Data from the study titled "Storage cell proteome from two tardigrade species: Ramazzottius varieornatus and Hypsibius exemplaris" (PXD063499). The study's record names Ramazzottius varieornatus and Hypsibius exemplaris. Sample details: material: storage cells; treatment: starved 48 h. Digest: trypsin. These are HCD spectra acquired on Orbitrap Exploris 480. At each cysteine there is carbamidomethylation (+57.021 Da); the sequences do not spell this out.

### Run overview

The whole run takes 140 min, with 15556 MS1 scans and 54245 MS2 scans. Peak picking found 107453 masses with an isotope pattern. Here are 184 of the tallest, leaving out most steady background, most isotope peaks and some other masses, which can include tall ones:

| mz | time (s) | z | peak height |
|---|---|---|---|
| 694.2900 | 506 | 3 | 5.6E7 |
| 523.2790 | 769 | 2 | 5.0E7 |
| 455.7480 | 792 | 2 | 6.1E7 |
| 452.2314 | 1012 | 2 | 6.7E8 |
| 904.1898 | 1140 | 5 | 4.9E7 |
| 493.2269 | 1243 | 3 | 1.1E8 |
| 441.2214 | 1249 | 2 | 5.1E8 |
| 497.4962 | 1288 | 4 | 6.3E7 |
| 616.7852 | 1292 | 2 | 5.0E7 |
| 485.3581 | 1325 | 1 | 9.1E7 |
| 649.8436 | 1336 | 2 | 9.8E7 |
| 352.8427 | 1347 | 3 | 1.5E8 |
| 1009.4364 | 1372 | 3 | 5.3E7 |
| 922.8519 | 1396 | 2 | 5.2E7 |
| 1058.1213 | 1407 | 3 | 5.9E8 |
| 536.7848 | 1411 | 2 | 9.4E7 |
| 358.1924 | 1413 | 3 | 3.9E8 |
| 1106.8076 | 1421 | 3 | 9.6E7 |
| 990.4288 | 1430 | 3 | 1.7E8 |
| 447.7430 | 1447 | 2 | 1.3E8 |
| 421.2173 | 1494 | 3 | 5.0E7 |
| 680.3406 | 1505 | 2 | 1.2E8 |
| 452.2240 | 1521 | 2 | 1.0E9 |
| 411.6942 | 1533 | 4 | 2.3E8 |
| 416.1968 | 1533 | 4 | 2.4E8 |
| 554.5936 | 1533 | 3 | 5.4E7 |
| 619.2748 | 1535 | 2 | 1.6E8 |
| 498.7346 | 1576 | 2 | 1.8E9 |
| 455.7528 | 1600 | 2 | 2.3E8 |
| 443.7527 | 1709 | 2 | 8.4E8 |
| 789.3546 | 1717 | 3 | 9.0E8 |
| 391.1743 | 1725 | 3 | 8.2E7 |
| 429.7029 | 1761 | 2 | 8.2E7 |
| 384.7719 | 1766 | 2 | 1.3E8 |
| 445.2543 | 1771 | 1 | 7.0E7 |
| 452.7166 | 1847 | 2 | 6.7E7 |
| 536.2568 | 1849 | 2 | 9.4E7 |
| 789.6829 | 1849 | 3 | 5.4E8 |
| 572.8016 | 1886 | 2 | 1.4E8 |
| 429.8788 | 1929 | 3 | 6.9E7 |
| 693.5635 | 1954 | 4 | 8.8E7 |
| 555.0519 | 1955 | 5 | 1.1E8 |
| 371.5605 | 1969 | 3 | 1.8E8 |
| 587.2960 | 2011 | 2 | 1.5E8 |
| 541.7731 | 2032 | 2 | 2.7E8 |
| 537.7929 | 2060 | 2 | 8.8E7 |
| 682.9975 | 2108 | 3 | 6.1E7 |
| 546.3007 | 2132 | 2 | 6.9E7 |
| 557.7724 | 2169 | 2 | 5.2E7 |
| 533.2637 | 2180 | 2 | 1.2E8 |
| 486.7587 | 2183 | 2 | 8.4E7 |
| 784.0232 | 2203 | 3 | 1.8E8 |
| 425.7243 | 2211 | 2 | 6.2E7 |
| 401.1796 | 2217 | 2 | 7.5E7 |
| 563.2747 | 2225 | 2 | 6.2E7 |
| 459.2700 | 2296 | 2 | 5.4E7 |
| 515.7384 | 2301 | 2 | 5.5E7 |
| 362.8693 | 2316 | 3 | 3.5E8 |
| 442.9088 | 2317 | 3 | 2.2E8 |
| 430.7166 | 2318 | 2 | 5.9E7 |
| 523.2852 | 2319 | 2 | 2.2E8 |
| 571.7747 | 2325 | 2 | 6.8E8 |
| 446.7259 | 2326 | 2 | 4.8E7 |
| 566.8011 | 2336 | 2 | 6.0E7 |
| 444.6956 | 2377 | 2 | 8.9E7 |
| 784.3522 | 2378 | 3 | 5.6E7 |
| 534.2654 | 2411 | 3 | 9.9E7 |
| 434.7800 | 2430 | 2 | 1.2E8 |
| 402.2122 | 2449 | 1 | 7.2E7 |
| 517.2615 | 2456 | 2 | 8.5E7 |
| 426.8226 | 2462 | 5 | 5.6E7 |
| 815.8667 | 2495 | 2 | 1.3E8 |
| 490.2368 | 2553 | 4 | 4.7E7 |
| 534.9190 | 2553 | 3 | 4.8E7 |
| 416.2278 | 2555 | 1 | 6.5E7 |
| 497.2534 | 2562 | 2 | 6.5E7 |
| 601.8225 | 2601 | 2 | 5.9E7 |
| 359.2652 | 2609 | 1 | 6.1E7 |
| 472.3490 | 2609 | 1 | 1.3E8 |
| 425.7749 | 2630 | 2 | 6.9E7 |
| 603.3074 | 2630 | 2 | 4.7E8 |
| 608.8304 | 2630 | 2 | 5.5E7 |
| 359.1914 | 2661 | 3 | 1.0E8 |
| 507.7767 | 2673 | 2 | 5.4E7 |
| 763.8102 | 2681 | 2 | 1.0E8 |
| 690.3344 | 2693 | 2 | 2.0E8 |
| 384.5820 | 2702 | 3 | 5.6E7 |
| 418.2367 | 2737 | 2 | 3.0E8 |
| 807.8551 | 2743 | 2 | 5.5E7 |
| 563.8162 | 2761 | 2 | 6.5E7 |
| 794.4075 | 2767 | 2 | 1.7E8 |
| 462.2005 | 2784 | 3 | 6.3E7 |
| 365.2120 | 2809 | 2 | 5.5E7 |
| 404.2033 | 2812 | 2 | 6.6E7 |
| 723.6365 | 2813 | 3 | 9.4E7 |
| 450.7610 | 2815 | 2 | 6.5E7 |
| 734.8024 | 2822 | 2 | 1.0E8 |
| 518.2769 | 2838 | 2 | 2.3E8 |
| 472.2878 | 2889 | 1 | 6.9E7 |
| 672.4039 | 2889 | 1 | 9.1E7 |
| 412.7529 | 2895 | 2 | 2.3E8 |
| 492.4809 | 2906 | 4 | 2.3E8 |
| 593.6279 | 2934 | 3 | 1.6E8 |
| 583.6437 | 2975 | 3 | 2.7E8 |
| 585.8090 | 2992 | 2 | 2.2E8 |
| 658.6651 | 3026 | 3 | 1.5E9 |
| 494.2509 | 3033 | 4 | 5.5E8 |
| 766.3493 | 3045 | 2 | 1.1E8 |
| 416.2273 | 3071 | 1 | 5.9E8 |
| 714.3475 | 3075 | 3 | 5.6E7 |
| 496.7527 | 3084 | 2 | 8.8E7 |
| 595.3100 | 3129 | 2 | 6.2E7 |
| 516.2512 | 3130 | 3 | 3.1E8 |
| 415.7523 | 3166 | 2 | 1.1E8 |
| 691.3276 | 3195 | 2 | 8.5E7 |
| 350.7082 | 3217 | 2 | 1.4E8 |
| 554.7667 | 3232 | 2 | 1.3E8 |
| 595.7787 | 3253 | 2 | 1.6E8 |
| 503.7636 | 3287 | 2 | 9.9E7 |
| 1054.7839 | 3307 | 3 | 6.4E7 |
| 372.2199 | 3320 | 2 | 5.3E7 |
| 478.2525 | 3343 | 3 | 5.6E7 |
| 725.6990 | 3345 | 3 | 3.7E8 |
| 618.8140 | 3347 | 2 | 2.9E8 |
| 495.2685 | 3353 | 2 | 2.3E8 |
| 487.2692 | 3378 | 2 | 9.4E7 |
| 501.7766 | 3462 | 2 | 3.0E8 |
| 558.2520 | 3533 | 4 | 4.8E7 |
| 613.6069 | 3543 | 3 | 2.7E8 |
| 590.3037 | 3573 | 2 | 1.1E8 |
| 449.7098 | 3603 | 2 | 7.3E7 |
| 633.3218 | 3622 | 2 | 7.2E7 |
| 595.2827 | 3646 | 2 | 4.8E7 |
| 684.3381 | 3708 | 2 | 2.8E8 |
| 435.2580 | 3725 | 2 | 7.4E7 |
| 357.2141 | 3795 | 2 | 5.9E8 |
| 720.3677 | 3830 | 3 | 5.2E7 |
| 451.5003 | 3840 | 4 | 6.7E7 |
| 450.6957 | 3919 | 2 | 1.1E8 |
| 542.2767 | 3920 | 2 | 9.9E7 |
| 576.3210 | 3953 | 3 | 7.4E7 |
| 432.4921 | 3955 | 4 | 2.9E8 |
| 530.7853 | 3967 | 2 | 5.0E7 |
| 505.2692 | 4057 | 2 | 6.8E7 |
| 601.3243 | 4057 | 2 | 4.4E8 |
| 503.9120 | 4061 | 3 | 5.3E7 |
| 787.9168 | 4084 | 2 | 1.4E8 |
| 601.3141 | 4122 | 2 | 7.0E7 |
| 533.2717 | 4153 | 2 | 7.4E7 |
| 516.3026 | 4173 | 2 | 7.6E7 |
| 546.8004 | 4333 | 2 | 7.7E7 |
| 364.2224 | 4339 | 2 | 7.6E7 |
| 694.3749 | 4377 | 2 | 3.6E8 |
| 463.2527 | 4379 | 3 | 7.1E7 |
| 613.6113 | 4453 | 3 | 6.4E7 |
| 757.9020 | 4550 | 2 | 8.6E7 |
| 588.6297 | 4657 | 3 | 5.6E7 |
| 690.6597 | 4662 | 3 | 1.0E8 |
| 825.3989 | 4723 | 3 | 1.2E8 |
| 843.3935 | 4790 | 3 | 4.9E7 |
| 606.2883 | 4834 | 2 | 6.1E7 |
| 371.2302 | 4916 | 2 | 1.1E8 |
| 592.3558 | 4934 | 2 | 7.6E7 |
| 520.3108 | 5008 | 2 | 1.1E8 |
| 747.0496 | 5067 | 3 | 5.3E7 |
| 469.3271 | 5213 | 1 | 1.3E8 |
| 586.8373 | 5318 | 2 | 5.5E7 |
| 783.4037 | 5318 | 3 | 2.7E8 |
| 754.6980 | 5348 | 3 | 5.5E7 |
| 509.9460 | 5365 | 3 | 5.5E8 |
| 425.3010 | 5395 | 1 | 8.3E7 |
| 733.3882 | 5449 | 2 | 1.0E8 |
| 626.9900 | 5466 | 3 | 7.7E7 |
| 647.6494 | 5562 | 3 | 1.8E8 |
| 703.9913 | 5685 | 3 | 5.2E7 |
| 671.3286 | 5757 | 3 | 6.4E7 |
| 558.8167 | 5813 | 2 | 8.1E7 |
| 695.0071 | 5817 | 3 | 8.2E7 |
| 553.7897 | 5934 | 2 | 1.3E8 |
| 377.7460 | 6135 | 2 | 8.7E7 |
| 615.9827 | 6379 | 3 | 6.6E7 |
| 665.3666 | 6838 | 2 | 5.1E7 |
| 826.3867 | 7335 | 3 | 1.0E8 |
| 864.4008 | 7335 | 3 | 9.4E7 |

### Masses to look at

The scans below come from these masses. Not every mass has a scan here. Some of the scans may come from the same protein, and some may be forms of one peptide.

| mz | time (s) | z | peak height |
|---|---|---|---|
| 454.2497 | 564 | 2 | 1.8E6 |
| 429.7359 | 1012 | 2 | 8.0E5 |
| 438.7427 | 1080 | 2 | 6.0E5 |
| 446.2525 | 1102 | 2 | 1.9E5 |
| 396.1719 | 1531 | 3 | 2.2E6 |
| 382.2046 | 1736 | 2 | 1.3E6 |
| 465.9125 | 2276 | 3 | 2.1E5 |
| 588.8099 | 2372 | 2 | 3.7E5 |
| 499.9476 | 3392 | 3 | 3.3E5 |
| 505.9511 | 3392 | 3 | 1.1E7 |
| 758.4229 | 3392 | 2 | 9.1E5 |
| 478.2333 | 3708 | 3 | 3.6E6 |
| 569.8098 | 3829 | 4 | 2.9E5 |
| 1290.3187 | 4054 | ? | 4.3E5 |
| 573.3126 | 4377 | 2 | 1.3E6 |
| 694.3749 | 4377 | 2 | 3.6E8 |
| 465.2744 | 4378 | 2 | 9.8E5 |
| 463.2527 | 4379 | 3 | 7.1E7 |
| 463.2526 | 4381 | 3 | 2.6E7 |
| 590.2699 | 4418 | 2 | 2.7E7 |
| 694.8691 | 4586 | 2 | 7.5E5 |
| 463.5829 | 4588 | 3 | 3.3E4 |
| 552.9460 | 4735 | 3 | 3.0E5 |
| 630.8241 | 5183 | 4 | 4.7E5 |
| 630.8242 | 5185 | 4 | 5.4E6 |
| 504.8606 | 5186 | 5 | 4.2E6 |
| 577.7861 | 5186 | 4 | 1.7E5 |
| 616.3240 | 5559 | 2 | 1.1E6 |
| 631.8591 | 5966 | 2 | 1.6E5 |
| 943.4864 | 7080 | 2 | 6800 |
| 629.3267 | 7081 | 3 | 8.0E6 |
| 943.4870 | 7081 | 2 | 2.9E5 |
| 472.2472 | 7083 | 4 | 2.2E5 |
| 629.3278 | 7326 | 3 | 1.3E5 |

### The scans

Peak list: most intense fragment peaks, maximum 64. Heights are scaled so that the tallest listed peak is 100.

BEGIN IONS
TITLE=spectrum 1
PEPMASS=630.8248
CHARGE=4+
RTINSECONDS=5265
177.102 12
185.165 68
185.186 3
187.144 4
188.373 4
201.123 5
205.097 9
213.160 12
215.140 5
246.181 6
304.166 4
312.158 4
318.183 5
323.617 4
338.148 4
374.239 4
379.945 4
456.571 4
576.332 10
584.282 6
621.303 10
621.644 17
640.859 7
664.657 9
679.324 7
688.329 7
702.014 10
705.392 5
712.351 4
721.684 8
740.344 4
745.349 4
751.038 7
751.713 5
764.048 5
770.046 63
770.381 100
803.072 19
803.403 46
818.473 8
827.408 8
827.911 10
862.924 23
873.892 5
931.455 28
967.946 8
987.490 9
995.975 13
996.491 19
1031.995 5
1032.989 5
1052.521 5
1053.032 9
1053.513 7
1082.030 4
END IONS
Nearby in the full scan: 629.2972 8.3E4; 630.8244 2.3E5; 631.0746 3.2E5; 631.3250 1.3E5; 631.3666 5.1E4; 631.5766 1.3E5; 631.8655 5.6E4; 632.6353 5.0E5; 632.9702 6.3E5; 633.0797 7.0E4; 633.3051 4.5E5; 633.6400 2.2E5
Shortlist:
  IVGFLEHAEEDELREIHEQVK | 99%
From: Vitellogenin (RvY_01073-1, A0A1D1UL42)
Peak annotations: 770.38 = y19 3+ M+1, 185.17 = a2, 770.05 = y19 3+, 803.40 = y20 3+ M+1, 931.46 = y15 2+, 862.92 = y14 2+, 803.07 = y20 3+, 995.98 = y16 2+, 177.10 = internal GF-CO, 213.16 = b2, 827.91 = y13 2+ M+1, 576.33 = y9 2+, 621.30 = y15 3+, 702.01 = y17 3+, 205.10 = internal GF, 827.41 = y13 2+, 751.04 = y18 3+, 640.86 = y10 2+, 246.18 = y2, 1052.52 = y17 2+, 318.18 = internal GFL, 304.17 = internal VGF, 374.24 = y3, 338.15 = internal EHA, 312.16 = y5-NH3 2+

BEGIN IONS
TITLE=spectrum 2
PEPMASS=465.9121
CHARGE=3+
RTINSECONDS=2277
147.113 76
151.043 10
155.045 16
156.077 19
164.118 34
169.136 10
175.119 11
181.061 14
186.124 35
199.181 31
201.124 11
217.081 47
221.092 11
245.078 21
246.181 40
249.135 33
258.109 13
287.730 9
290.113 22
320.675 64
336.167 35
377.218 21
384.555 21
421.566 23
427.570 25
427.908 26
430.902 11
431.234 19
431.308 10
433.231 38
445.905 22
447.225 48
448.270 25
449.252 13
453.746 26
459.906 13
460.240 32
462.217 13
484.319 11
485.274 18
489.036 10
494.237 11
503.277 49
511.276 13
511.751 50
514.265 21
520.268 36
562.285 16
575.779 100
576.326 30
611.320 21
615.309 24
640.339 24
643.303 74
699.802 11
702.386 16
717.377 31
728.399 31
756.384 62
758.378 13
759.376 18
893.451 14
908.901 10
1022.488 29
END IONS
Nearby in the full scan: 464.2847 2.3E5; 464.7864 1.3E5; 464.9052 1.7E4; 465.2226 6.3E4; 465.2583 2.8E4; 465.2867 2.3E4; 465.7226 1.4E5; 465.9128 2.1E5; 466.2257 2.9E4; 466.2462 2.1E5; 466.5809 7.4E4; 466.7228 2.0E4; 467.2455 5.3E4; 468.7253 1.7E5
Shortlist:
  DELREIHEQVK | 99%
From: Vitellogenin (RvY_01073-1, A0A1D1UL42)
Peak annotations: 575.78 = b9 2+, 147.11 = y1, 643.30 = b5, 320.68 = y5 2+, 756.38 = b6, 511.75 = b8 2+, 503.28 = y4, 447.23 = b7 2+, 217.08 = a2, 246.18 = y2, 433.23 = y7-NH3 2+, 460.24 = precursor-NH3 3+, 576.33 = y9 2+, 1022.49 = b8, 427.91 = y10 3+ M+1, 427.57 = y10 3+, 615.31 = a5, 640.34 = y5, 384.56 = y9 3+, 377.22 = y6 2+, 514.27 = b4, 245.08 = b2, 485.27 = y4-H2O, 893.45 = b7, 258.11 = internal EQ, 511.28 = y8-NH3 2+, 459.91 = precursor-H2O 3+, 494.24 = internal HEQV

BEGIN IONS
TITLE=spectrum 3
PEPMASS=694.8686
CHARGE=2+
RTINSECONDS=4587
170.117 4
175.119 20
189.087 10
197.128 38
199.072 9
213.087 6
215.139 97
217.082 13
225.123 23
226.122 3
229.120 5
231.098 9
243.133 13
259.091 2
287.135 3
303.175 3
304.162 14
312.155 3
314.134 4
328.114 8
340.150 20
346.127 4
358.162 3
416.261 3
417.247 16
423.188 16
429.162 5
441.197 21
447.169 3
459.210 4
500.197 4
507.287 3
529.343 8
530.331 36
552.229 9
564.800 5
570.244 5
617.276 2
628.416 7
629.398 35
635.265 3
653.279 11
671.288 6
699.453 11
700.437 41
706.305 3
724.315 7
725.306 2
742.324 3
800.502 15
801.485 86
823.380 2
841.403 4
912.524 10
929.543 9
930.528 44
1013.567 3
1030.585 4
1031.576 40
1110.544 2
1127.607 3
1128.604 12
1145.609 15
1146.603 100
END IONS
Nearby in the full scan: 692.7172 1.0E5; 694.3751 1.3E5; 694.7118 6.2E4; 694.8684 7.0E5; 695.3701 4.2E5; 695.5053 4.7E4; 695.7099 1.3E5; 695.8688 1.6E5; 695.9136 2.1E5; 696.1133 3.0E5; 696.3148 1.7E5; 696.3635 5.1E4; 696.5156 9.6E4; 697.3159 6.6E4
Shortlist:
  EIDTETAVLIQ(deam)R | 99%
From: Vitellogenin (RvY_01073-1, A0A1D1UL42)
Peak annotations: 1146.60 = y10, 215.14 = a2, 801.49 = y7, 930.53 = y8, 700.44 = y6, 1031.58 = y9, 530.33 = y4, 629.40 = y5, 225.12 = b2-H2O, 441.20 = b4-H2O, 340.15 = b3-H2O, 175.12 = y1, 417.25 = y3, 304.16 = y2, 243.13 = b2, 217.08 = internal DT, 189.09 = internal DT-CO, 912.52 = y8-H2O, 199.07 = internal DT-H2O, 231.10 = internal TE, 328.11 = internal DTE-H2O, 671.29 = b6-H2O, 213.09 = internal TE-H2O, 229.12 = internal ID, 564.80 = y10-H2O 2+, 570.24 = b5-H2O, 459.21 = b4, 346.13 = internal DTE, 841.40 = b8-H2O, 507.29 = y9-H2O 2+, 287.14 = y2-NH3, 1013.57 = y9-H2O, 358.16 = b3, 742.32 = b7-H2O

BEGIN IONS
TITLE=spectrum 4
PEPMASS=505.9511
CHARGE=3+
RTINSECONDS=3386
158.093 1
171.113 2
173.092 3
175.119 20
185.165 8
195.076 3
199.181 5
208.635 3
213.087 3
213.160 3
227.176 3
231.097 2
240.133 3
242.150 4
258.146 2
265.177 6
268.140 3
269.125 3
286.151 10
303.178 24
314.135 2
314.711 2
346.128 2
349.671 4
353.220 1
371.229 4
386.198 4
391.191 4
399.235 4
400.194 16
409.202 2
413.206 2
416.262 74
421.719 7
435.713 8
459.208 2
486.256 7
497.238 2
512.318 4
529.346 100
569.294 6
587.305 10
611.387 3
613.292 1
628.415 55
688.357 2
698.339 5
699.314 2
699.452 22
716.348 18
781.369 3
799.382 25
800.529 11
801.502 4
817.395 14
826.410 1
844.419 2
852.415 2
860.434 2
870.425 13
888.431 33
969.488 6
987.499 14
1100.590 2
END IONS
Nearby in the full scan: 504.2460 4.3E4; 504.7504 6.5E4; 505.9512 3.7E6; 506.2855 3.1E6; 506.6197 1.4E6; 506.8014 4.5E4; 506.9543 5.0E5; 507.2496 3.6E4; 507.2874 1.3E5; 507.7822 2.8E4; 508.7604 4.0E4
Shortlist:
  KEIDTETAVLIQR | 99%
From: Vitellogenin (RvY_01073-1, A0A1D1UL42)
Peak annotations: 529.35 = y4, 416.26 = y3, 628.42 = y5, 888.43 = b8, 799.38 = b7-H2O, 303.18 = y2, 699.45 = y6, 175.12 = y1, 716.35 = b6, 400.19 = b7-H2O 2+, 817.40 = b7, 987.50 = b9, 870.43 = b8-H2O, 286.15 = y2-NH3, 587.31 = b5, 435.71 = b8-H2O 2+, 185.17 = internal VL-CO, 486.26 = b4, 569.29 = b5-H2O, 265.18 = y4 2+, 969.49 = b9-H2O, 698.34 = b6-H2O, 199.18 = internal LI-CO, 371.23 = b3, 512.32 = y4-NH3, 399.24 = y3-NH3, 349.67 = b6-H2O 2+, 242.15 = internal IQ, 173.09 = internal TA, 213.16 = internal VL, 208.64 = y3 2+, 213.09 = internal TE-H2O, 240.13 = b2-H2O, 227.18 = internal LI, 611.39 = y5-NH3, 171.11 = internal AV, 231.10 = internal TE, 314.71 = y5 2+, 258.15 = b2, 459.21 = internal EIDT, 1100.59 = b10, 409.20 = b7 2+, 860.43 = a8, 688.36 = a6, 699.31 = b6-NH3, 353.22 = b3-H2O, 158.09 = y1-NH3

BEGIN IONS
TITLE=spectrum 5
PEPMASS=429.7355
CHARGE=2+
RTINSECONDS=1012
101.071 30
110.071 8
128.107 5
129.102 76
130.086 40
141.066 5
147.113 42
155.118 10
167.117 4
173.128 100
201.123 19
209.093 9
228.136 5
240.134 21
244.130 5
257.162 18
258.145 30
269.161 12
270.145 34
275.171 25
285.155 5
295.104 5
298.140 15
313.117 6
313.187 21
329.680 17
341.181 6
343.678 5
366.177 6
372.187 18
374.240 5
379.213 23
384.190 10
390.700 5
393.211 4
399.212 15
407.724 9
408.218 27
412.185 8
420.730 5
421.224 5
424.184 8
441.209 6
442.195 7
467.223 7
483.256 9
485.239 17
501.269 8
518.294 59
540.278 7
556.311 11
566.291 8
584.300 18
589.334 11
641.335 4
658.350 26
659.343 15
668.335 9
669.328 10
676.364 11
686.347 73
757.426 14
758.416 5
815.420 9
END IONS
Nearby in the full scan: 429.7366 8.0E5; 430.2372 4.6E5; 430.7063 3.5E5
Shortlist:
  TVS(-h2o)ASGVQK | 90%
From: Vitellogenin (RvY_01073-1, A0A1D1UL42)
Peak annotations: 173.13 = a2, 129.10 = y1-H2O, 518.29 = y5, 147.11 = y1, 130.09 = y1-NH3, 270.15 = b3, 101.07 = Q immonium, 258.15 = y2-NH3, 658.35 = y7, 275.17 = y2, 379.21 = y8 2+, 313.19 = a4, 240.13 = internal VS(-h2o)A, 201.12 = b2, 257.16 = y2-H2O, 372.19 = internal SGVQ, 584.30 = b7, 329.68 = y7 2+, 485.24 = b6, 757.43 = y8, 589.33 = y6, 556.31 = a7, 501.27 = y5-NH3, 566.29 = b7-H2O, 467.22 = b6-H2O, 341.18 = b4, 141.07 = internal S(-h2o)A, 421.22 = precursor-NH3 2+, 244.13 = internal SGV, 285.16 = internal GVQ, 420.73 = precursor-H2O 2+, 374.24 = y3, 228.14 = internal VQ

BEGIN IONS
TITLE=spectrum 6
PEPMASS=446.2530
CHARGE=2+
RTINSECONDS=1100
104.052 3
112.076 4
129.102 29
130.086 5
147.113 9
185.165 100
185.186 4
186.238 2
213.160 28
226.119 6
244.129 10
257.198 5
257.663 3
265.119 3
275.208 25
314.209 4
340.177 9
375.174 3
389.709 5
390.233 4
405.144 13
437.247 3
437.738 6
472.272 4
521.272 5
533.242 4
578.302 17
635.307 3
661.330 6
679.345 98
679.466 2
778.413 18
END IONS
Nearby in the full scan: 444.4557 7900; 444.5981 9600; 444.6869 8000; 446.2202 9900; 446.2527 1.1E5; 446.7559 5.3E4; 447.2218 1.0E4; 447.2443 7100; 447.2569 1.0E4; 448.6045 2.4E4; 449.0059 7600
Shortlist:
  LVTGMDKK | 99%
From: Vitellogenin (RvY_01073-1, A0A1D1UL42)
Peak annotations: 185.17 = a2, 679.35 = y6, 129.10 = y1-H2O, 213.16 = b2, 275.21 = y2, 778.41 = y7, 578.30 = y5, 405.14 = internal TGMD, 244.13 = internal DK, 340.18 = y6 2+, 147.11 = y1, 661.33 = y6-H2O, 437.74 = precursor-NH3 2+, 389.71 = y7 2+, 257.20 = y2-H2O, 130.09 = y1-NH3, 521.27 = y4, 390.23 = y3, 314.21 = b3, 104.05 = M immonium, 437.25 = precursor-H2O 2+

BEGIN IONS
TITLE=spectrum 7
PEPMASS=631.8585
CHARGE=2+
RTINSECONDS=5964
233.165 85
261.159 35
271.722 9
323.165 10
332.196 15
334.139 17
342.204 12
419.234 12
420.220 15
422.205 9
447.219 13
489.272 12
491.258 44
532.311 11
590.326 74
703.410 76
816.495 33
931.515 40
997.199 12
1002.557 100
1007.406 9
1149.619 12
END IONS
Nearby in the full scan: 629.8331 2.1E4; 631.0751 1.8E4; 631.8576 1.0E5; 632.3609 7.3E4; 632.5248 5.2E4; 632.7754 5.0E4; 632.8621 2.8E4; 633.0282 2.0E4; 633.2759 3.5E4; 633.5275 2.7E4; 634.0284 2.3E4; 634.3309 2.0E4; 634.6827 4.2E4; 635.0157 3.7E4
Shortlist:
  LFADLLVATGSR | 99%
From: Vitellogenin (RvY_01073-1, A0A1D1UL42)
Peak annotations: 1002.56 = y10, 233.17 = a2, 703.41 = y7, 590.33 = y6, 491.26 = y5, 931.52 = y9, 261.16 = b2, 816.50 = y8, 334.14 = internal FAD, 420.22 = y4, 332.20 = b3, 447.22 = b4, 1149.62 = y11, 342.20 = internal DLL

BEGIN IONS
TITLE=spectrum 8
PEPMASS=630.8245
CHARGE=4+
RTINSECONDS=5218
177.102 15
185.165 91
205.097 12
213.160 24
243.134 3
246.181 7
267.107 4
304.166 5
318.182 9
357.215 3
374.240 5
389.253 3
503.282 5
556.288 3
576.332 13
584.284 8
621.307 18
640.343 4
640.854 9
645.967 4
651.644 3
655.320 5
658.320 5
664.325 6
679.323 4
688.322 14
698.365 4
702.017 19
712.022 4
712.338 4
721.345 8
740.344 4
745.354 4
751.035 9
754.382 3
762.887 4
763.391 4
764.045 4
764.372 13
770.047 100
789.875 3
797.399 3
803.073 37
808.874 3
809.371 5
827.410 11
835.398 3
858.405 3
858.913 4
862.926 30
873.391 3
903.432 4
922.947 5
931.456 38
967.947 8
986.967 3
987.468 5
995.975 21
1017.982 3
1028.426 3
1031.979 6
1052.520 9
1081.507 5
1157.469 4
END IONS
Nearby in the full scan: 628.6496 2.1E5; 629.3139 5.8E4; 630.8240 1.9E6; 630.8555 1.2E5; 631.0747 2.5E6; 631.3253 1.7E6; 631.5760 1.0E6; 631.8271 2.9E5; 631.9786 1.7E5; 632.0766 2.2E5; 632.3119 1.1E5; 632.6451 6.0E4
The same precursor as scan 1. Shared peaks include that scan's y15 2+, y15 3+, y16 2+, y17 2+, y17 3+, y18 3+, y19 3+ and y20 3+.
Shortlist:
  IVGFLEHAEEDELREIHEQVK | 99%
From: Vitellogenin (RvY_01073-1, A0A1D1UL42)
Peak annotations: 770.05 = y19 3+, 185.17 = a2, 931.46 = y15 2+, 803.07 = y20 3+, 862.93 = y14 2+, 213.16 = b2, 995.98 = y16 2+, 702.02 = y17 3+, 621.31 = y15 3+, 177.10 = internal GF-CO, 576.33 = y9 2+, 205.10 = internal GF, 827.41 = y13 2+, 751.04 = y18 3+, 1052.52 = y17 2+, 318.18 = internal GFL, 640.85 = y10 2+, 246.18 = y2, 664.33 = y16 3+, 304.17 = internal VGF, 503.28 = y4, 922.95 = y15-NH3 2+, 374.24 = y3, 987.47 = y16-NH3 2+, 267.11 = internal EH, 763.39 = y12 2+ M+1, 762.89 = y12 2+, 640.34 = y5, 698.37 = y11 2+, 986.97 = y16-H2O 2+, 243.13 = internal LE, 357.22 = y3-NH3

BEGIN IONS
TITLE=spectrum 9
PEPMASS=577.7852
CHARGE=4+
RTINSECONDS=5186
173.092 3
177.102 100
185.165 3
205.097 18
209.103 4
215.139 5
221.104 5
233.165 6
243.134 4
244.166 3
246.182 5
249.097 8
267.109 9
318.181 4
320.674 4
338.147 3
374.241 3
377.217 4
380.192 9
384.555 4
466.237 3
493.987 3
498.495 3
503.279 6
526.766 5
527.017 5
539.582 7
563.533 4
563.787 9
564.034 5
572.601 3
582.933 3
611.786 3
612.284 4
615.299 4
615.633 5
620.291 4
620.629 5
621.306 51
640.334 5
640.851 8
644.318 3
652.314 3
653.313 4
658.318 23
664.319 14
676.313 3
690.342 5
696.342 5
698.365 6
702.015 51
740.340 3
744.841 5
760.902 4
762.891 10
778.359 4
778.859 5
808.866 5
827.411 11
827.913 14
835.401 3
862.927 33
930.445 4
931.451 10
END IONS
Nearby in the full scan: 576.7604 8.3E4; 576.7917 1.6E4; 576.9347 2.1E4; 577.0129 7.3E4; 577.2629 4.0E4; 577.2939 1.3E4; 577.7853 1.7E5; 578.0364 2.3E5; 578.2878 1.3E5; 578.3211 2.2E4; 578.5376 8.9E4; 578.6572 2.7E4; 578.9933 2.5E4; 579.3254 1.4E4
Against scan 8, this peptide measures about 212.16 Da lighter. The two peak together, so the shorter may have broken off the longer in the ion source. The peaks in common include scan 8's y11 2+, y12 2+, y13 2+, y14 2+, y15 2+, y15 3+, y16 3+ and y17 3+.
Shortlist:
  GFLEHAEEDELREIHEQVK | 99%
From: Vitellogenin (RvY_01073-1, A0A1D1UL42)
Peak annotations: 177.10 = a2, 621.31 = y15 3+, 702.02 = y17 3+, 862.93 = y14 2+, 205.10 = b2, 664.32 = y16 3+, 827.91 = y13 2+ M+1, 827.41 = y13 2+, 931.45 = y15 2+, 762.89 = y12 2+, 563.79 = y18 4+ M+1, 380.19 = internal LEH, 267.11 = internal EH, 640.85 = y10 2+, 249.10 = internal EH-H2O, 698.37 = y11 2+, 503.28 = y4, 564.03 = y18 4+ M+2, 215.14 = internal LE-CO, 246.18 = y2, 778.86 = b13 2+ M+1, 527.02 = y17 4+ M+1, 640.33 = y5, 526.77 = y17 4+, 377.22 = y6 2+, 243.13 = internal LE, 209.10 = internal HA, 384.56 = y9 3+, 318.18 = b3, 778.36 = b13 2+, 320.67 = y5 2+, 563.53 = y18 4+, 374.24 = y3, 498.50 = y16 4+, 338.15 = internal EHA

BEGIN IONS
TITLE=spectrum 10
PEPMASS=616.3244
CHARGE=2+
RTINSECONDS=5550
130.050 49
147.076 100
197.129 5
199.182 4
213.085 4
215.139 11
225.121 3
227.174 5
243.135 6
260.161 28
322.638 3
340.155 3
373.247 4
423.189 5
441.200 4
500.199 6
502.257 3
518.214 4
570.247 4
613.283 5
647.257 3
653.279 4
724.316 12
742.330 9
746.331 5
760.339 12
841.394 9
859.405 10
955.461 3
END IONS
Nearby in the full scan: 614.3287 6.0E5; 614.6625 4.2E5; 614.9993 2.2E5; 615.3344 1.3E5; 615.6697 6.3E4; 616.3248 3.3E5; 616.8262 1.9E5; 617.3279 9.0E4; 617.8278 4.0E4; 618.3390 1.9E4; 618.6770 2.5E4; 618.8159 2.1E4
Relative to scan 3, this peptide measures about 157.09 Da lighter. The peaks in common include scan 3's b2. Shifted by that mass: scan 3's y2 to 147.08 (y1 here), y3 to 260.16 (y2 here), y4 to 373.25 (y3 here).
Shortlist:
  EIDTETAVLIQ | 99%
From: Vitellogenin (RvY_01073-1, A0A1D1UL42)
Peak annotations: 147.08 = y1, 130.05 = y1-NH3, 260.16 = y2, 760.34 = b7, 215.14 = a2, 859.41 = b8, 841.39 = b8-H2O, 742.33 = b7-H2O, 243.14 = b2, 227.17 = internal LI, 441.20 = b4-H2O, 199.18 = internal LI-CO, 570.25 = b5-H2O, 373.25 = y3, 340.16 = b3-H2O, 225.12 = b2-H2O

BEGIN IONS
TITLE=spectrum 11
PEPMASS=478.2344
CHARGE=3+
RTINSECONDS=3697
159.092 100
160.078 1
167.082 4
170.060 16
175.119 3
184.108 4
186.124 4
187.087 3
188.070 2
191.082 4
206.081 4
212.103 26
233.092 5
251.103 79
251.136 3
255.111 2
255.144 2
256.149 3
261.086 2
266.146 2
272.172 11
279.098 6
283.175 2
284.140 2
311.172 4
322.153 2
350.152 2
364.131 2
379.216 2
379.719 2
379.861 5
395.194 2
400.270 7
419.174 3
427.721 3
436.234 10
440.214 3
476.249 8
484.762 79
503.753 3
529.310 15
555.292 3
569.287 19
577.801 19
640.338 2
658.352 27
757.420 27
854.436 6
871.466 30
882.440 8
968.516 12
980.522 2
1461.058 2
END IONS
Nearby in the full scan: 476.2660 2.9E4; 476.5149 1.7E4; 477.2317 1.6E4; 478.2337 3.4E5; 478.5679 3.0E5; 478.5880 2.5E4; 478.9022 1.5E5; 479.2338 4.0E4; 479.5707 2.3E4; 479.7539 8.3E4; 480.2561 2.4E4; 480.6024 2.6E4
Shortlist:
  DYWPNVEEKPR | 99%
From: Vitellogenin (RvY_01073-1, A0A1D1UL42)
Peak annotations: 159.09 = W immonium, 484.76 = y8 2+, 251.10 = a2, 871.47 = y7, 658.35 = y5, 757.42 = y6, 212.10 = internal PN, 577.80 = y9 2+, 569.29 = y9-NH3 2+, 529.31 = y4, 968.52 = y8, 272.17 = y2, 436.23 = y7 2+, 476.25 = y8-NH3 2+, 400.27 = y3, 279.10 = b2, 854.44 = y7-NH3, 184.11 = internal PN-CO, 311.17 = internal PNV, 175.12 = y1, 440.21 = internal PNVE, 427.72 = y7-NH3 2+, 640.34 = y5-H2O, 261.09 = b2-H2O, 350.15 = internal YW, 255.14 = y2-NH3, 379.22 = y6 2+, 322.15 = internal YW-CO, 284.14 = internal WP

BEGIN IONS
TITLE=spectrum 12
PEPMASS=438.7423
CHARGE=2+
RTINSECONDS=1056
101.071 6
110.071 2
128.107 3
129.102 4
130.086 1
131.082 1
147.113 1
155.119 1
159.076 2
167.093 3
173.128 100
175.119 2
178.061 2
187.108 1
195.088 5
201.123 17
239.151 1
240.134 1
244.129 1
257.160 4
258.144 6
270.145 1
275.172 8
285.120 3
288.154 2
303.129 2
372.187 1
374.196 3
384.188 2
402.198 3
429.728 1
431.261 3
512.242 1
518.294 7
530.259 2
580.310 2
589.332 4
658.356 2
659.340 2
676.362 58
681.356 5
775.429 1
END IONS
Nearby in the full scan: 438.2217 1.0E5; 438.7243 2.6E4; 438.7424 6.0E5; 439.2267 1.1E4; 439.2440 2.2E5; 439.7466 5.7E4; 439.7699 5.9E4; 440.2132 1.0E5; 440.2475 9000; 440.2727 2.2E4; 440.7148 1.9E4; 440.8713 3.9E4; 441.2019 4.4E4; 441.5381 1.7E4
Relative to scan 5, this peptide measures about 18.01 Da heavier. Shared peaks include scan 5's b2, y1, y2, y5 and y6. Moved by the same mass: scan 5's b3 to 288.15, y7 to 676.36, y8 to 775.43.
Shortlist:
  TVSASGVQK | 98%
From: Vitellogenin (RvY_01073-1, A0A1D1UL42)
Peak annotations: 173.13 = a2, 676.36 = y7, 201.12 = b2, 275.17 = y2, 518.29 = y5, 258.14 = y2-NH3, 101.07 = Q immonium, 589.33 = y6, 129.10 = y1-H2O, 257.16 = y2-H2O, 431.26 = y4, 658.36 = y7-H2O, 303.13 = internal SASG, 288.15 = b3, 659.34 = y7-NH3, 159.08 = internal SA, 244.13 = internal SGV, 147.11 = y1, 372.19 = internal SGVQ, 131.08 = internal SA-CO, 775.43 = y8, 130.09 = y1-NH3, 270.15 = b3-H2O, 187.11 = internal VS

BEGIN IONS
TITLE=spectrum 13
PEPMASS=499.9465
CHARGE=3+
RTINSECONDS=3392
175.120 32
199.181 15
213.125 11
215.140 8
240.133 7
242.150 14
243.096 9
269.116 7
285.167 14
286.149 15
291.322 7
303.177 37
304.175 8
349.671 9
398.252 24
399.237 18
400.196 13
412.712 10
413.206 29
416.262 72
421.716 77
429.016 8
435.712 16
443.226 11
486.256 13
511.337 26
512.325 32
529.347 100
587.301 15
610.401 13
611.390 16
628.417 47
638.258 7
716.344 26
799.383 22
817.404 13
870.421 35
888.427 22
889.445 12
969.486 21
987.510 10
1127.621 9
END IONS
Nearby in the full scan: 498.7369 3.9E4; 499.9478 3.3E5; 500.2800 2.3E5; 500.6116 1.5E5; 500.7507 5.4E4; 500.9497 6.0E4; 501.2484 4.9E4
Shortlist: not identified

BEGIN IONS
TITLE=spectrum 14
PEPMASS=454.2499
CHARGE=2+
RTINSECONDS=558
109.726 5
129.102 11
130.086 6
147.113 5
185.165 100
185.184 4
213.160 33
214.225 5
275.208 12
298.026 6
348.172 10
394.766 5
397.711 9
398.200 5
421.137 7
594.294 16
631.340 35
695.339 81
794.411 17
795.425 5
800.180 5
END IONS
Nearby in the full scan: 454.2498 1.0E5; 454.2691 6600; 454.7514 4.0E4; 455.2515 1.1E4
Relative to scan 6, the neutral mass is about 15.99 Da heavier. The peaks in common include that scan's b2, y1 and y2. Shifted by that mass, divided by the ion's charge: scan 6's y5 to 594.29, y6 to 695.34, y6 2+ to 348.17, y7 to 794.41, y7 2+ to 397.71.
Shortlist:
  LVTGM(ox)DKK | 99%
From: Vitellogenin (RvY_01073-1, A0A1D1UL42)
Peak annotations: 185.17 = a2, 695.34 = y6, 631.34 = y6-CH4SO, 213.16 = b2, 794.41 = y7, 594.29 = y5, 275.21 = y2, 129.10 = y1-H2O, 348.17 = y6 2+, 397.71 = y7 2+, 421.14 = internal TGM(ox)D, 130.09 = y1-NH3, 147.11 = y1

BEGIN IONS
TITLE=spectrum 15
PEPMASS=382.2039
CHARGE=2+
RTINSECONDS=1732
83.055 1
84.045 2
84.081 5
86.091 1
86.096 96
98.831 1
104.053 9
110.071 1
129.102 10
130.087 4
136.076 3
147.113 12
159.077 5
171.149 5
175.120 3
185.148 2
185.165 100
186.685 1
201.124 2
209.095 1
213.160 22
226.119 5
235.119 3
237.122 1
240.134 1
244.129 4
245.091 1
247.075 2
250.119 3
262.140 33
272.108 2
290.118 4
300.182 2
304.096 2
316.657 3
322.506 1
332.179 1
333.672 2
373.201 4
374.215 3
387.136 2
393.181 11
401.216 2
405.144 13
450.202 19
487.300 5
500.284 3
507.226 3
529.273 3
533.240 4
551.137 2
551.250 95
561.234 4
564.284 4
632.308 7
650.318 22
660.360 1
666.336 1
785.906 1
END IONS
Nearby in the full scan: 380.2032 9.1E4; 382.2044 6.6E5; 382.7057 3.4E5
Against scan 6, this peptide measures about 128.10 Da lighter. Recurring here: that scan's b2 and y1. Shifted by that mass: scan 6's y3 to 262.14 (y2 here), y4 to 393.18 (y3 here), y5 to 450.20 (y4 here), y6 to 551.25 (y5 here), y7 to 650.32 (y6 here).
Shortlist:
  LVTGMDK | 98%
From: Vitellogenin (RvY_01073-1, A0A1D1UL42)
Peak annotations: 185.17 = a2, 86.10 = L/I immonium, 551.25 = y5, 262.14 = y2, 650.32 = y6, 213.16 = b2, 450.20 = y4, 405.14 = internal TGMD, 147.11 = y1, 393.18 = y3, 129.10 = y1-H2O, 104.05 = M immonium, 632.31 = y6-H2O, 84.08 = K-NH3 immonium, 159.08 = internal TG, 533.24 = y5-H2O, 244.13 = y2-H2O, 290.12 = internal TGM, 130.09 = y1-NH3, 373.20 = precursor-H2O 2+, 316.66 = y6-H2O 2+, 247.08 = internal MD, 272.11 = internal TGM-H2O, 304.10 = internal GMD, 201.12 = internal VT

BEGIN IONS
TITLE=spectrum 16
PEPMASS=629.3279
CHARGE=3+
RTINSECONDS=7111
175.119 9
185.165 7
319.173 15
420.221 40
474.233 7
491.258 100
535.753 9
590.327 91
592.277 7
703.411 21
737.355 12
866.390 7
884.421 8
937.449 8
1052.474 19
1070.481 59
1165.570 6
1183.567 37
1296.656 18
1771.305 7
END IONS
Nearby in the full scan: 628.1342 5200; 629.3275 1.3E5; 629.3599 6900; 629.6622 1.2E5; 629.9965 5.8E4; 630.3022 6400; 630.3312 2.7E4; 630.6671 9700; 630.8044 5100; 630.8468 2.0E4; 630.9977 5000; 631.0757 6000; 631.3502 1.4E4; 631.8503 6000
Compared with scan 7, the neutral mass is about 623.26 Da heavier. Recurring here: scan 7's y4, y5, y6 and y7. Moved by the same mass: that scan's b2 to 884.42 (b7 here), b4 to 1070.48 (b9 here).
Shortlist:
  EEVEHLFADLLVATGSR | 99%
From: Vitellogenin (RvY_01073-1, A0A1D1UL42)
Peak annotations: 491.26 = y5, 590.33 = y6, 1070.48 = b9, 420.22 = y4, 1183.57 = b10, 703.41 = y7, 1052.47 = b9-H2O, 1296.66 = b11, 319.17 = y3, 737.36 = b6, 175.12 = y1, 937.45 = b8-H2O, 884.42 = b7, 474.23 = y5-NH3, 1165.57 = b10-H2O

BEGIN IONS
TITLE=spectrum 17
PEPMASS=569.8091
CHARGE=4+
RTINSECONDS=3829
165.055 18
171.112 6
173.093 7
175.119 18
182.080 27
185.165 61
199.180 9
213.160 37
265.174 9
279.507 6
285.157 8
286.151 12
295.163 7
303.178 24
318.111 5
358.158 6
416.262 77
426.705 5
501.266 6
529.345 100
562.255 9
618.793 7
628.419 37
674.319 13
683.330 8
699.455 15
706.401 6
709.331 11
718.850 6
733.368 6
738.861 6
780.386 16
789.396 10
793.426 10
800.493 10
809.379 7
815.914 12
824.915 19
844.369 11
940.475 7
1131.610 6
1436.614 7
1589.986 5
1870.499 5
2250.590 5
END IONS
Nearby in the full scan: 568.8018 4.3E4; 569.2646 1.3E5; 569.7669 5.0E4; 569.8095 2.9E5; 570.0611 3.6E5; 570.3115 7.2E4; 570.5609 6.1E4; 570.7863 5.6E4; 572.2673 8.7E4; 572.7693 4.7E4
Relative to scan 4, the neutral mass is about 760.38 Da heavier. Recurring here: that scan's y1, y2, y3, y4, y4 2+, y5 and y6. Shifted by that mass, divided by the ion's charge: scan 4's b3 to 1131.61 (b10 here), b7 2+ to 789.40 (b14 2+ here).
Shortlist:
  LVTGM(ox)DKKEIDTETAVLIQR | 90%
From: Vitellogenin (RvY_01073-1, A0A1D1UL42)
Peak annotations: 529.35 = y4, 416.26 = y3, 185.17 = a2, 628.42 = y5, 213.16 = b2, 303.18 = y2, 824.92 = b15 2+, 175.12 = y1, 780.39 = b14-H2O 2+, 699.46 = y6, 815.91 = b15-H2O 2+, 286.15 = y2-NH3, 800.49 = y7, 789.40 = b14 2+, 265.17 = y4 2+, 173.09 = internal TA, 501.27 = internal DKKE, 171.11 = internal AV, 738.86 = b13 2+, 1131.61 = b10

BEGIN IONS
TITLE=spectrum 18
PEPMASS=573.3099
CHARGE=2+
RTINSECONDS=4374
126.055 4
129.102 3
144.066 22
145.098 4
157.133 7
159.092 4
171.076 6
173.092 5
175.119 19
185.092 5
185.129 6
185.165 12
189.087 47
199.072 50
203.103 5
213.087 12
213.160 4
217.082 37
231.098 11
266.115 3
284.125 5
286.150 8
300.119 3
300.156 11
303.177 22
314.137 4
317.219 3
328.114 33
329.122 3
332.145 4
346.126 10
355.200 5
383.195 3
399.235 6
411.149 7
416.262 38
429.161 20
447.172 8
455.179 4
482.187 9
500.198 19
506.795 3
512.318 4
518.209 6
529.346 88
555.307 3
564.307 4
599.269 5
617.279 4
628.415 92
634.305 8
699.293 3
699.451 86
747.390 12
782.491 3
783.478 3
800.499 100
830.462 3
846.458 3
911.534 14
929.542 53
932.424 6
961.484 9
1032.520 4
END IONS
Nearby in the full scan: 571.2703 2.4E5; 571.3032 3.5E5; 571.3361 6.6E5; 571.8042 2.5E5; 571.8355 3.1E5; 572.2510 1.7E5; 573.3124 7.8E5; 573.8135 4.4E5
Against scan 4, this peptide measures about 370.23 Da lighter. Shared peaks include that scan's y1, y2, y3, y4, y5 and y6. Moved by the same mass: that scan's b5 to 217.08 (b2 here), b6 to 346.13 (b3 here), b7 to 447.17 (b4 here), b8 to 518.21 (b5 here), b9 to 617.28 (b6 here).
Shortlist:
  DTETAVLIQR | 99%
From: Vitellogenin (RvY_01073-1, A0A1D1UL42)
Peak annotations: 800.50 = y7, 628.42 = y5, 529.35 = y4, 699.45 = y6, 929.54 = y8, 199.07 = b2-H2O, 189.09 = a2, 416.26 = y3, 217.08 = b2, 328.11 = b3-H2O, 303.18 = y2, 429.16 = b4-H2O, 500.20 = b5-H2O, 175.12 = y1, 911.53 = y8-H2O, 213.09 = internal TE-H2O, 185.17 = internal VL-CO, 231.10 = internal TE, 346.13 = b3, 286.15 = y2-NH3, 447.17 = b4, 518.21 = b5, 399.24 = y3-NH3, 599.27 = b6-H2O, 203.10 = internal TE-CO, 173.09 = internal TA, 512.32 = y4-NH3, 213.16 = internal VL, 617.28 = b6, 314.14 = internal TET-H2O, 332.15 = internal TET, 564.31 = precursor-H2O 2+, 145.10 = internal TA-CO, 782.49 = y7-H2O, 783.48 = y7-NH3, 506.80 = y9-H2O 2+

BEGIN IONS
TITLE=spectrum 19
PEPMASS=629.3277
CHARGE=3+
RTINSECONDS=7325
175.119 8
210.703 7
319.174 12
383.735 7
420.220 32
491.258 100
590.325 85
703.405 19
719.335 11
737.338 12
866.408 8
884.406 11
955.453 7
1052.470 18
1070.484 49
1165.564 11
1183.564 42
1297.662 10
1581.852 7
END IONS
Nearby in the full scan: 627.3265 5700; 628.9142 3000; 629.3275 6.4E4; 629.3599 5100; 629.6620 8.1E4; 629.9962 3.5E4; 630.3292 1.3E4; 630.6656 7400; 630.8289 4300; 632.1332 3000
The same precursor as scan 16, but 4 min later. Recurring here: scan 16's b9, b10, y1, y3, y4, y5, y6 and y7.
Shortlist:
  EEVEHLFADLLVATGSR | 99%
From: Vitellogenin (RvY_01073-1, A0A1D1UL42)
Peak annotations: 491.26 = y5, 590.33 = y6, 1070.48 = b9, 1183.56 = b10, 420.22 = y4, 703.41 = y7, 1052.47 = b9-H2O, 319.17 = y3, 884.41 = b7, 719.34 = b6-H2O, 1165.56 = b10-H2O, 175.12 = y1, 866.41 = b7-H2O, 955.45 = b8

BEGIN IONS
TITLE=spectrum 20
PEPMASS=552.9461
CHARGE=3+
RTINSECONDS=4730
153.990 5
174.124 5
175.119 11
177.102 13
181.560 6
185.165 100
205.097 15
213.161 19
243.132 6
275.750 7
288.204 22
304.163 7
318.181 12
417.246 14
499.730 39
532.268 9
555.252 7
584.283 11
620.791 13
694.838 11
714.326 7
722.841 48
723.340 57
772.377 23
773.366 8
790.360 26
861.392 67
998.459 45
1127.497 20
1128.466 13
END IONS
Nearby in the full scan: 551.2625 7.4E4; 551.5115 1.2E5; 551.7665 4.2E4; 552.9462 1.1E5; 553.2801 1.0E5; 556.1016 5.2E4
Shortlist:
  IVGFLEHAEEDELR | 99%
From: Vitellogenin (RvY_01073-1, A0A1D1UL42)
Peak annotations: 185.17 = a2, 861.39 = y7, 723.34 = y12 2+ M+1, 722.84 = y12 2+, 998.46 = y8, 499.73 = y8 2+, 790.36 = y6, 772.38 = y13 2+, 288.20 = y2, 1127.50 = y9, 213.16 = b2, 205.10 = internal GF, 417.25 = b4, 620.79 = b11 2+, 177.10 = internal GF-CO, 318.18 = internal GFL, 175.12 = y1, 532.27 = y4, 555.25 = y9-H2O 2+, 714.33 = y12-NH3 2+, 243.13 = internal LE

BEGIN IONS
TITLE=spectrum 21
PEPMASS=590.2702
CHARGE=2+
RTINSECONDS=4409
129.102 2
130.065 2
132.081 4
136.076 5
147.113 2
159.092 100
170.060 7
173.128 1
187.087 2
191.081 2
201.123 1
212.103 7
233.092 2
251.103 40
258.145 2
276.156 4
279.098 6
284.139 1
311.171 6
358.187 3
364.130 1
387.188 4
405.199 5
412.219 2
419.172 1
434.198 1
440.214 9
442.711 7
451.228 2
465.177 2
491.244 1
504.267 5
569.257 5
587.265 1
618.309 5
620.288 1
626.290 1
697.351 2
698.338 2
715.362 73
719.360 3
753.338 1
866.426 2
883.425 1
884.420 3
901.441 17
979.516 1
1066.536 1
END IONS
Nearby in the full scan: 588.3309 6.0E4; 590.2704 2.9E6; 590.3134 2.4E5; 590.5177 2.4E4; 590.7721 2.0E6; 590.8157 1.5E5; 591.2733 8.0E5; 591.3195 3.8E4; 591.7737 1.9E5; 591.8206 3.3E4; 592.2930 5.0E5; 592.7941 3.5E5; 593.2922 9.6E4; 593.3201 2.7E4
Compared with scan 11, this peptide measures about 253.16 Da lighter. The peaks in common include scan 11's b2. Shifted by that mass: scan 11's y3 to 147.11 (y1 here), y4 to 276.16 (y2 here), y5 to 405.20 (y3 here), y6 to 504.27 (y4 here), y7 to 618.31 (y5 here).
Shortlist:
  DYWPNVEEK | 99%
From: Vitellogenin (RvY_01073-1, A0A1D1UL42)
Peak annotations: 159.09 = W immonium, 715.36 = y6, 251.10 = a2, 901.44 = y7, 440.21 = internal PNVE, 442.71 = y7-NH3 2+, 212.10 = internal PN, 279.10 = b2, 311.17 = internal PNV, 504.27 = y4, 405.20 = y3, 618.31 = y5, 136.08 = Y immonium, 569.26 = internal PNVEE, 276.16 = y2, 387.19 = y3-H2O, 358.19 = y6 2+, 884.42 = y7-NH3, 258.15 = y2-H2O, 451.23 = y7 2+, 147.11 = y1, 465.18 = b3, 129.10 = y1-H2O, 697.35 = y6-H2O, 698.34 = y6-NH3, 883.43 = y7-H2O, 284.14 = internal WP

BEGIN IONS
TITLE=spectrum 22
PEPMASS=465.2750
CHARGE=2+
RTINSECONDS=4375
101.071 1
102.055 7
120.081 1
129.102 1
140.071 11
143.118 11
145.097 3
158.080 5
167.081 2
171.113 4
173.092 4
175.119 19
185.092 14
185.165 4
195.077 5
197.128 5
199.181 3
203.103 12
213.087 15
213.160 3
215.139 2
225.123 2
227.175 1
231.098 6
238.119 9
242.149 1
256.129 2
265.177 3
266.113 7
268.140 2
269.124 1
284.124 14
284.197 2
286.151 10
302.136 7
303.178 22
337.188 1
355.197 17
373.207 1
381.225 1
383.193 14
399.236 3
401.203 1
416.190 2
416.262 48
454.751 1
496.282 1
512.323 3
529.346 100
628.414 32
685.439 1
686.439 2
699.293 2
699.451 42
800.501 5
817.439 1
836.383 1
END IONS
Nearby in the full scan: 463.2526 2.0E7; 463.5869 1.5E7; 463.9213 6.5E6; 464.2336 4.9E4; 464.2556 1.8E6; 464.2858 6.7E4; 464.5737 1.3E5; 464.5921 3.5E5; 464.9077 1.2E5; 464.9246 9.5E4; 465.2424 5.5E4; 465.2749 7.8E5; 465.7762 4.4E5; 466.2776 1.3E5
Relative to scan 18, the neutral mass is about 216.07 Da lighter. The two peak together, so the shorter may have broken off the longer in the ion source. Shared peaks include scan 18's y1, y2, y3, y4, y5, y6 and y7. Shifted by that mass: that scan's b4 to 231.10 (b2 here), b5 to 302.14 (b3 here), b6 to 401.20 (b4 here).
Shortlist:
  ETAVLIQR | 99%
From: Vitellogenin (RvY_01073-1, A0A1D1UL42)
Peak annotations: 529.35 = y4, 416.26 = y3, 699.45 = y6, 628.41 = y5, 303.18 = y2, 175.12 = y1, 213.09 = b2-H2O, 284.12 = b3-H2O, 383.19 = b4-H2O, 203.10 = a2, 143.12 = internal AV-CO, 286.15 = y2-NH3, 302.14 = b3, 102.06 = a1, 231.10 = b2, 800.50 = y7, 185.17 = internal VL-CO, 171.11 = internal AV, 173.09 = internal TA, 512.32 = y4-NH3, 199.18 = internal LI-CO, 145.10 = internal TA-CO, 213.16 = internal VL, 399.24 = y3-NH3, 265.18 = y4 2+, 284.20 = internal AVL, 373.21 = a4, 101.07 = Q immonium, 401.20 = b4, 496.28 = b5-H2O, 227.18 = internal LI, 242.15 = internal IQ

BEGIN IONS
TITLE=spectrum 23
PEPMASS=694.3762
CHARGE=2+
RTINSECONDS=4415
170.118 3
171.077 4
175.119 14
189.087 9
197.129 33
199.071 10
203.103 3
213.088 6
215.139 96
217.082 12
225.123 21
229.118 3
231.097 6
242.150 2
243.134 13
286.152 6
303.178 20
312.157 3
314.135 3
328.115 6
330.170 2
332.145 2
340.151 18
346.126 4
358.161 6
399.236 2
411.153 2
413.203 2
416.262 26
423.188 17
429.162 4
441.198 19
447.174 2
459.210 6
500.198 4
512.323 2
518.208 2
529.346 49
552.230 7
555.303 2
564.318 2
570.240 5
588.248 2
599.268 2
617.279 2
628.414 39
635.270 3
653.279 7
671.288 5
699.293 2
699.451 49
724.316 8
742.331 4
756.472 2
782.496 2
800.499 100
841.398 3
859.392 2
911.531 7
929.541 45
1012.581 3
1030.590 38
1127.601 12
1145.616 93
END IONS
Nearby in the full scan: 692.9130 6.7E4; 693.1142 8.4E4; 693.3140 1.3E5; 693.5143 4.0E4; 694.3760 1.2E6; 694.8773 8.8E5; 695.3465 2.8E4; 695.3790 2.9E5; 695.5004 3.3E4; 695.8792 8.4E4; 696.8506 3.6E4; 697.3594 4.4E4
Compared with scan 3, this peptide measures about 0.98 Da lighter. Shared peaks include scan 3's b2, b3, b4 and y1. Moved by the same mass: that scan's y2 to 303.18, y3 to 416.26, y4 to 529.35, y5 to 628.41, y6 to 699.45.
Shortlist:
  EIDTETAVLIQR | 99%
From: Vitellogenin (RvY_01073-1, A0A1D1UL42)
Peak annotations: 800.50 = y7, 215.14 = a2, 1145.62 = y10, 699.45 = y6, 529.35 = y4, 929.54 = y8, 628.41 = y5, 1030.59 = y9, 416.26 = y3, 225.12 = b2-H2O, 303.18 = y2, 441.20 = b4-H2O, 340.15 = b3-H2O, 175.12 = y1, 243.13 = b2, 1127.60 = y10-H2O, 217.08 = internal DT, 199.07 = internal DT-H2O, 189.09 = internal DT-CO, 911.53 = y8-H2O, 328.12 = internal DTE-H2O, 358.16 = b3, 213.09 = internal TE-H2O, 459.21 = b4, 286.15 = y2-NH3, 231.10 = internal TE, 570.24 = b5-H2O, 671.29 = b6-H2O, 742.33 = b7-H2O, 346.13 = internal DTE, 1012.58 = y9-H2O, 203.10 = internal TE-CO, 841.40 = b8-H2O, 229.12 = internal ID, 314.14 = internal TET-H2O, 782.50 = y7-H2O, 332.15 = internal TET, 512.32 = y4-NH3, 447.17 = internal DTET, 399.24 = y3-NH3, 588.25 = b5, 242.15 = internal IQ, 330.17 = a3

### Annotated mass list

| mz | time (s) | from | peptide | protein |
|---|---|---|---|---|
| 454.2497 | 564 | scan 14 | LVTGM(ox)DKK | Vitellogenin (A0A1D1UL42) |
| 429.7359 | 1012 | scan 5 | TVS(-h2o)ASGVQK | Vitellogenin (A0A1D1UL42) |
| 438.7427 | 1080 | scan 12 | TVSASGVQK | Vitellogenin (A0A1D1UL42) |
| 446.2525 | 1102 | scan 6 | LVTGMDKK | Vitellogenin (A0A1D1UL42) |
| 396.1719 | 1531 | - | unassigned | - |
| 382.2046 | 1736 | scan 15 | LVTGMDK | Vitellogenin (A0A1D1UL42) |
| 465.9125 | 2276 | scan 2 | DELREIHEQVK | Vitellogenin (A0A1D1UL42) |
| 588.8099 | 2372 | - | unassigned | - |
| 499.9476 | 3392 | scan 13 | unassigned | - |
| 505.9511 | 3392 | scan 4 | KEIDTETAVLIQR | Vitellogenin (A0A1D1UL42) |
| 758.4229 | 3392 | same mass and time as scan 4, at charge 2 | KEIDTETAVLIQR | Vitellogenin (A0A1D1UL42) |
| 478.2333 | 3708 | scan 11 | DYWPNVEEKPR | Vitellogenin (A0A1D1UL42) |
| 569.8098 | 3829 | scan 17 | LVTGM(ox)DKKEIDTETAVLIQR | Vitellogenin (A0A1D1UL42) |
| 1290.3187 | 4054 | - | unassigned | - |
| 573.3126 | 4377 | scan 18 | DTETAVLIQR | Vitellogenin (A0A1D1UL42) |
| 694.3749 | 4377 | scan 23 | EIDTETAVLIQR | Vitellogenin (A0A1D1UL42) |
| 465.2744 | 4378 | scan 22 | ETAVLIQR | Vitellogenin (A0A1D1UL42) |
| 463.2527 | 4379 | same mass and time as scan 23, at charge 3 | EIDTETAVLIQR | Vitellogenin (A0A1D1UL42) |
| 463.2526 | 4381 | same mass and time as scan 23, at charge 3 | EIDTETAVLIQR | Vitellogenin (A0A1D1UL42) |
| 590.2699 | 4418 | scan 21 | DYWPNVEEK | Vitellogenin (A0A1D1UL42) |
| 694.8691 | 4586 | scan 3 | EIDTETAVLIQ(deam)R | Vitellogenin (A0A1D1UL42) |
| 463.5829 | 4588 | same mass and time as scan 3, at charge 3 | EIDTETAVLIQ(deam)R | Vitellogenin (A0A1D1UL42) |
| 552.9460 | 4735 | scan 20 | IVGFLEHAEEDELR | Vitellogenin (A0A1D1UL42) |
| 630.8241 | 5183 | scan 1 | IVGFLEHAEEDELREIHEQVK | Vitellogenin (A0A1D1UL42) |
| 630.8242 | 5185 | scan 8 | IVGFLEHAEEDELREIHEQVK | Vitellogenin (A0A1D1UL42) |
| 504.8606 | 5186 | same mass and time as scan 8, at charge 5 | IVGFLEHAEEDELREIHEQVK | Vitellogenin (A0A1D1UL42) |
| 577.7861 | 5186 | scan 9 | GFLEHAEEDELREIHEQVK | Vitellogenin (A0A1D1UL42) |
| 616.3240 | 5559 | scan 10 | EIDTETAVLIQ | Vitellogenin (A0A1D1UL42) |
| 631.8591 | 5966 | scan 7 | LFADLLVATGSR | Vitellogenin (A0A1D1UL42) |
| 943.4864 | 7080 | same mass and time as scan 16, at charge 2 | EEVEHLFADLLVATGSR | Vitellogenin (A0A1D1UL42) |
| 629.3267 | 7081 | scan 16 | EEVEHLFADLLVATGSR | Vitellogenin (A0A1D1UL42) |
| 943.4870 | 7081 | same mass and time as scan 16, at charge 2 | EEVEHLFADLLVATGSR | Vitellogenin (A0A1D1UL42) |
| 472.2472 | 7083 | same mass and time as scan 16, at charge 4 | EEVEHLFADLLVATGSR | Vitellogenin (A0A1D1UL42) |
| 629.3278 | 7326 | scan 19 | EEVEHLFADLLVATGSR | Vitellogenin (A0A1D1UL42) |

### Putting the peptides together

- Scans 1, 2, 3, 4, 5, 6, 7, 8, 9, 10, 11, 12, 14, 15, 16, 17, 18, 19, 20, 21, 22 and 23: 17 peptides of Vitellogenin (RvY_01073-1, A0A1D1UL42). These scans cover residues 411-421 and 430-496 of its 1785 residues.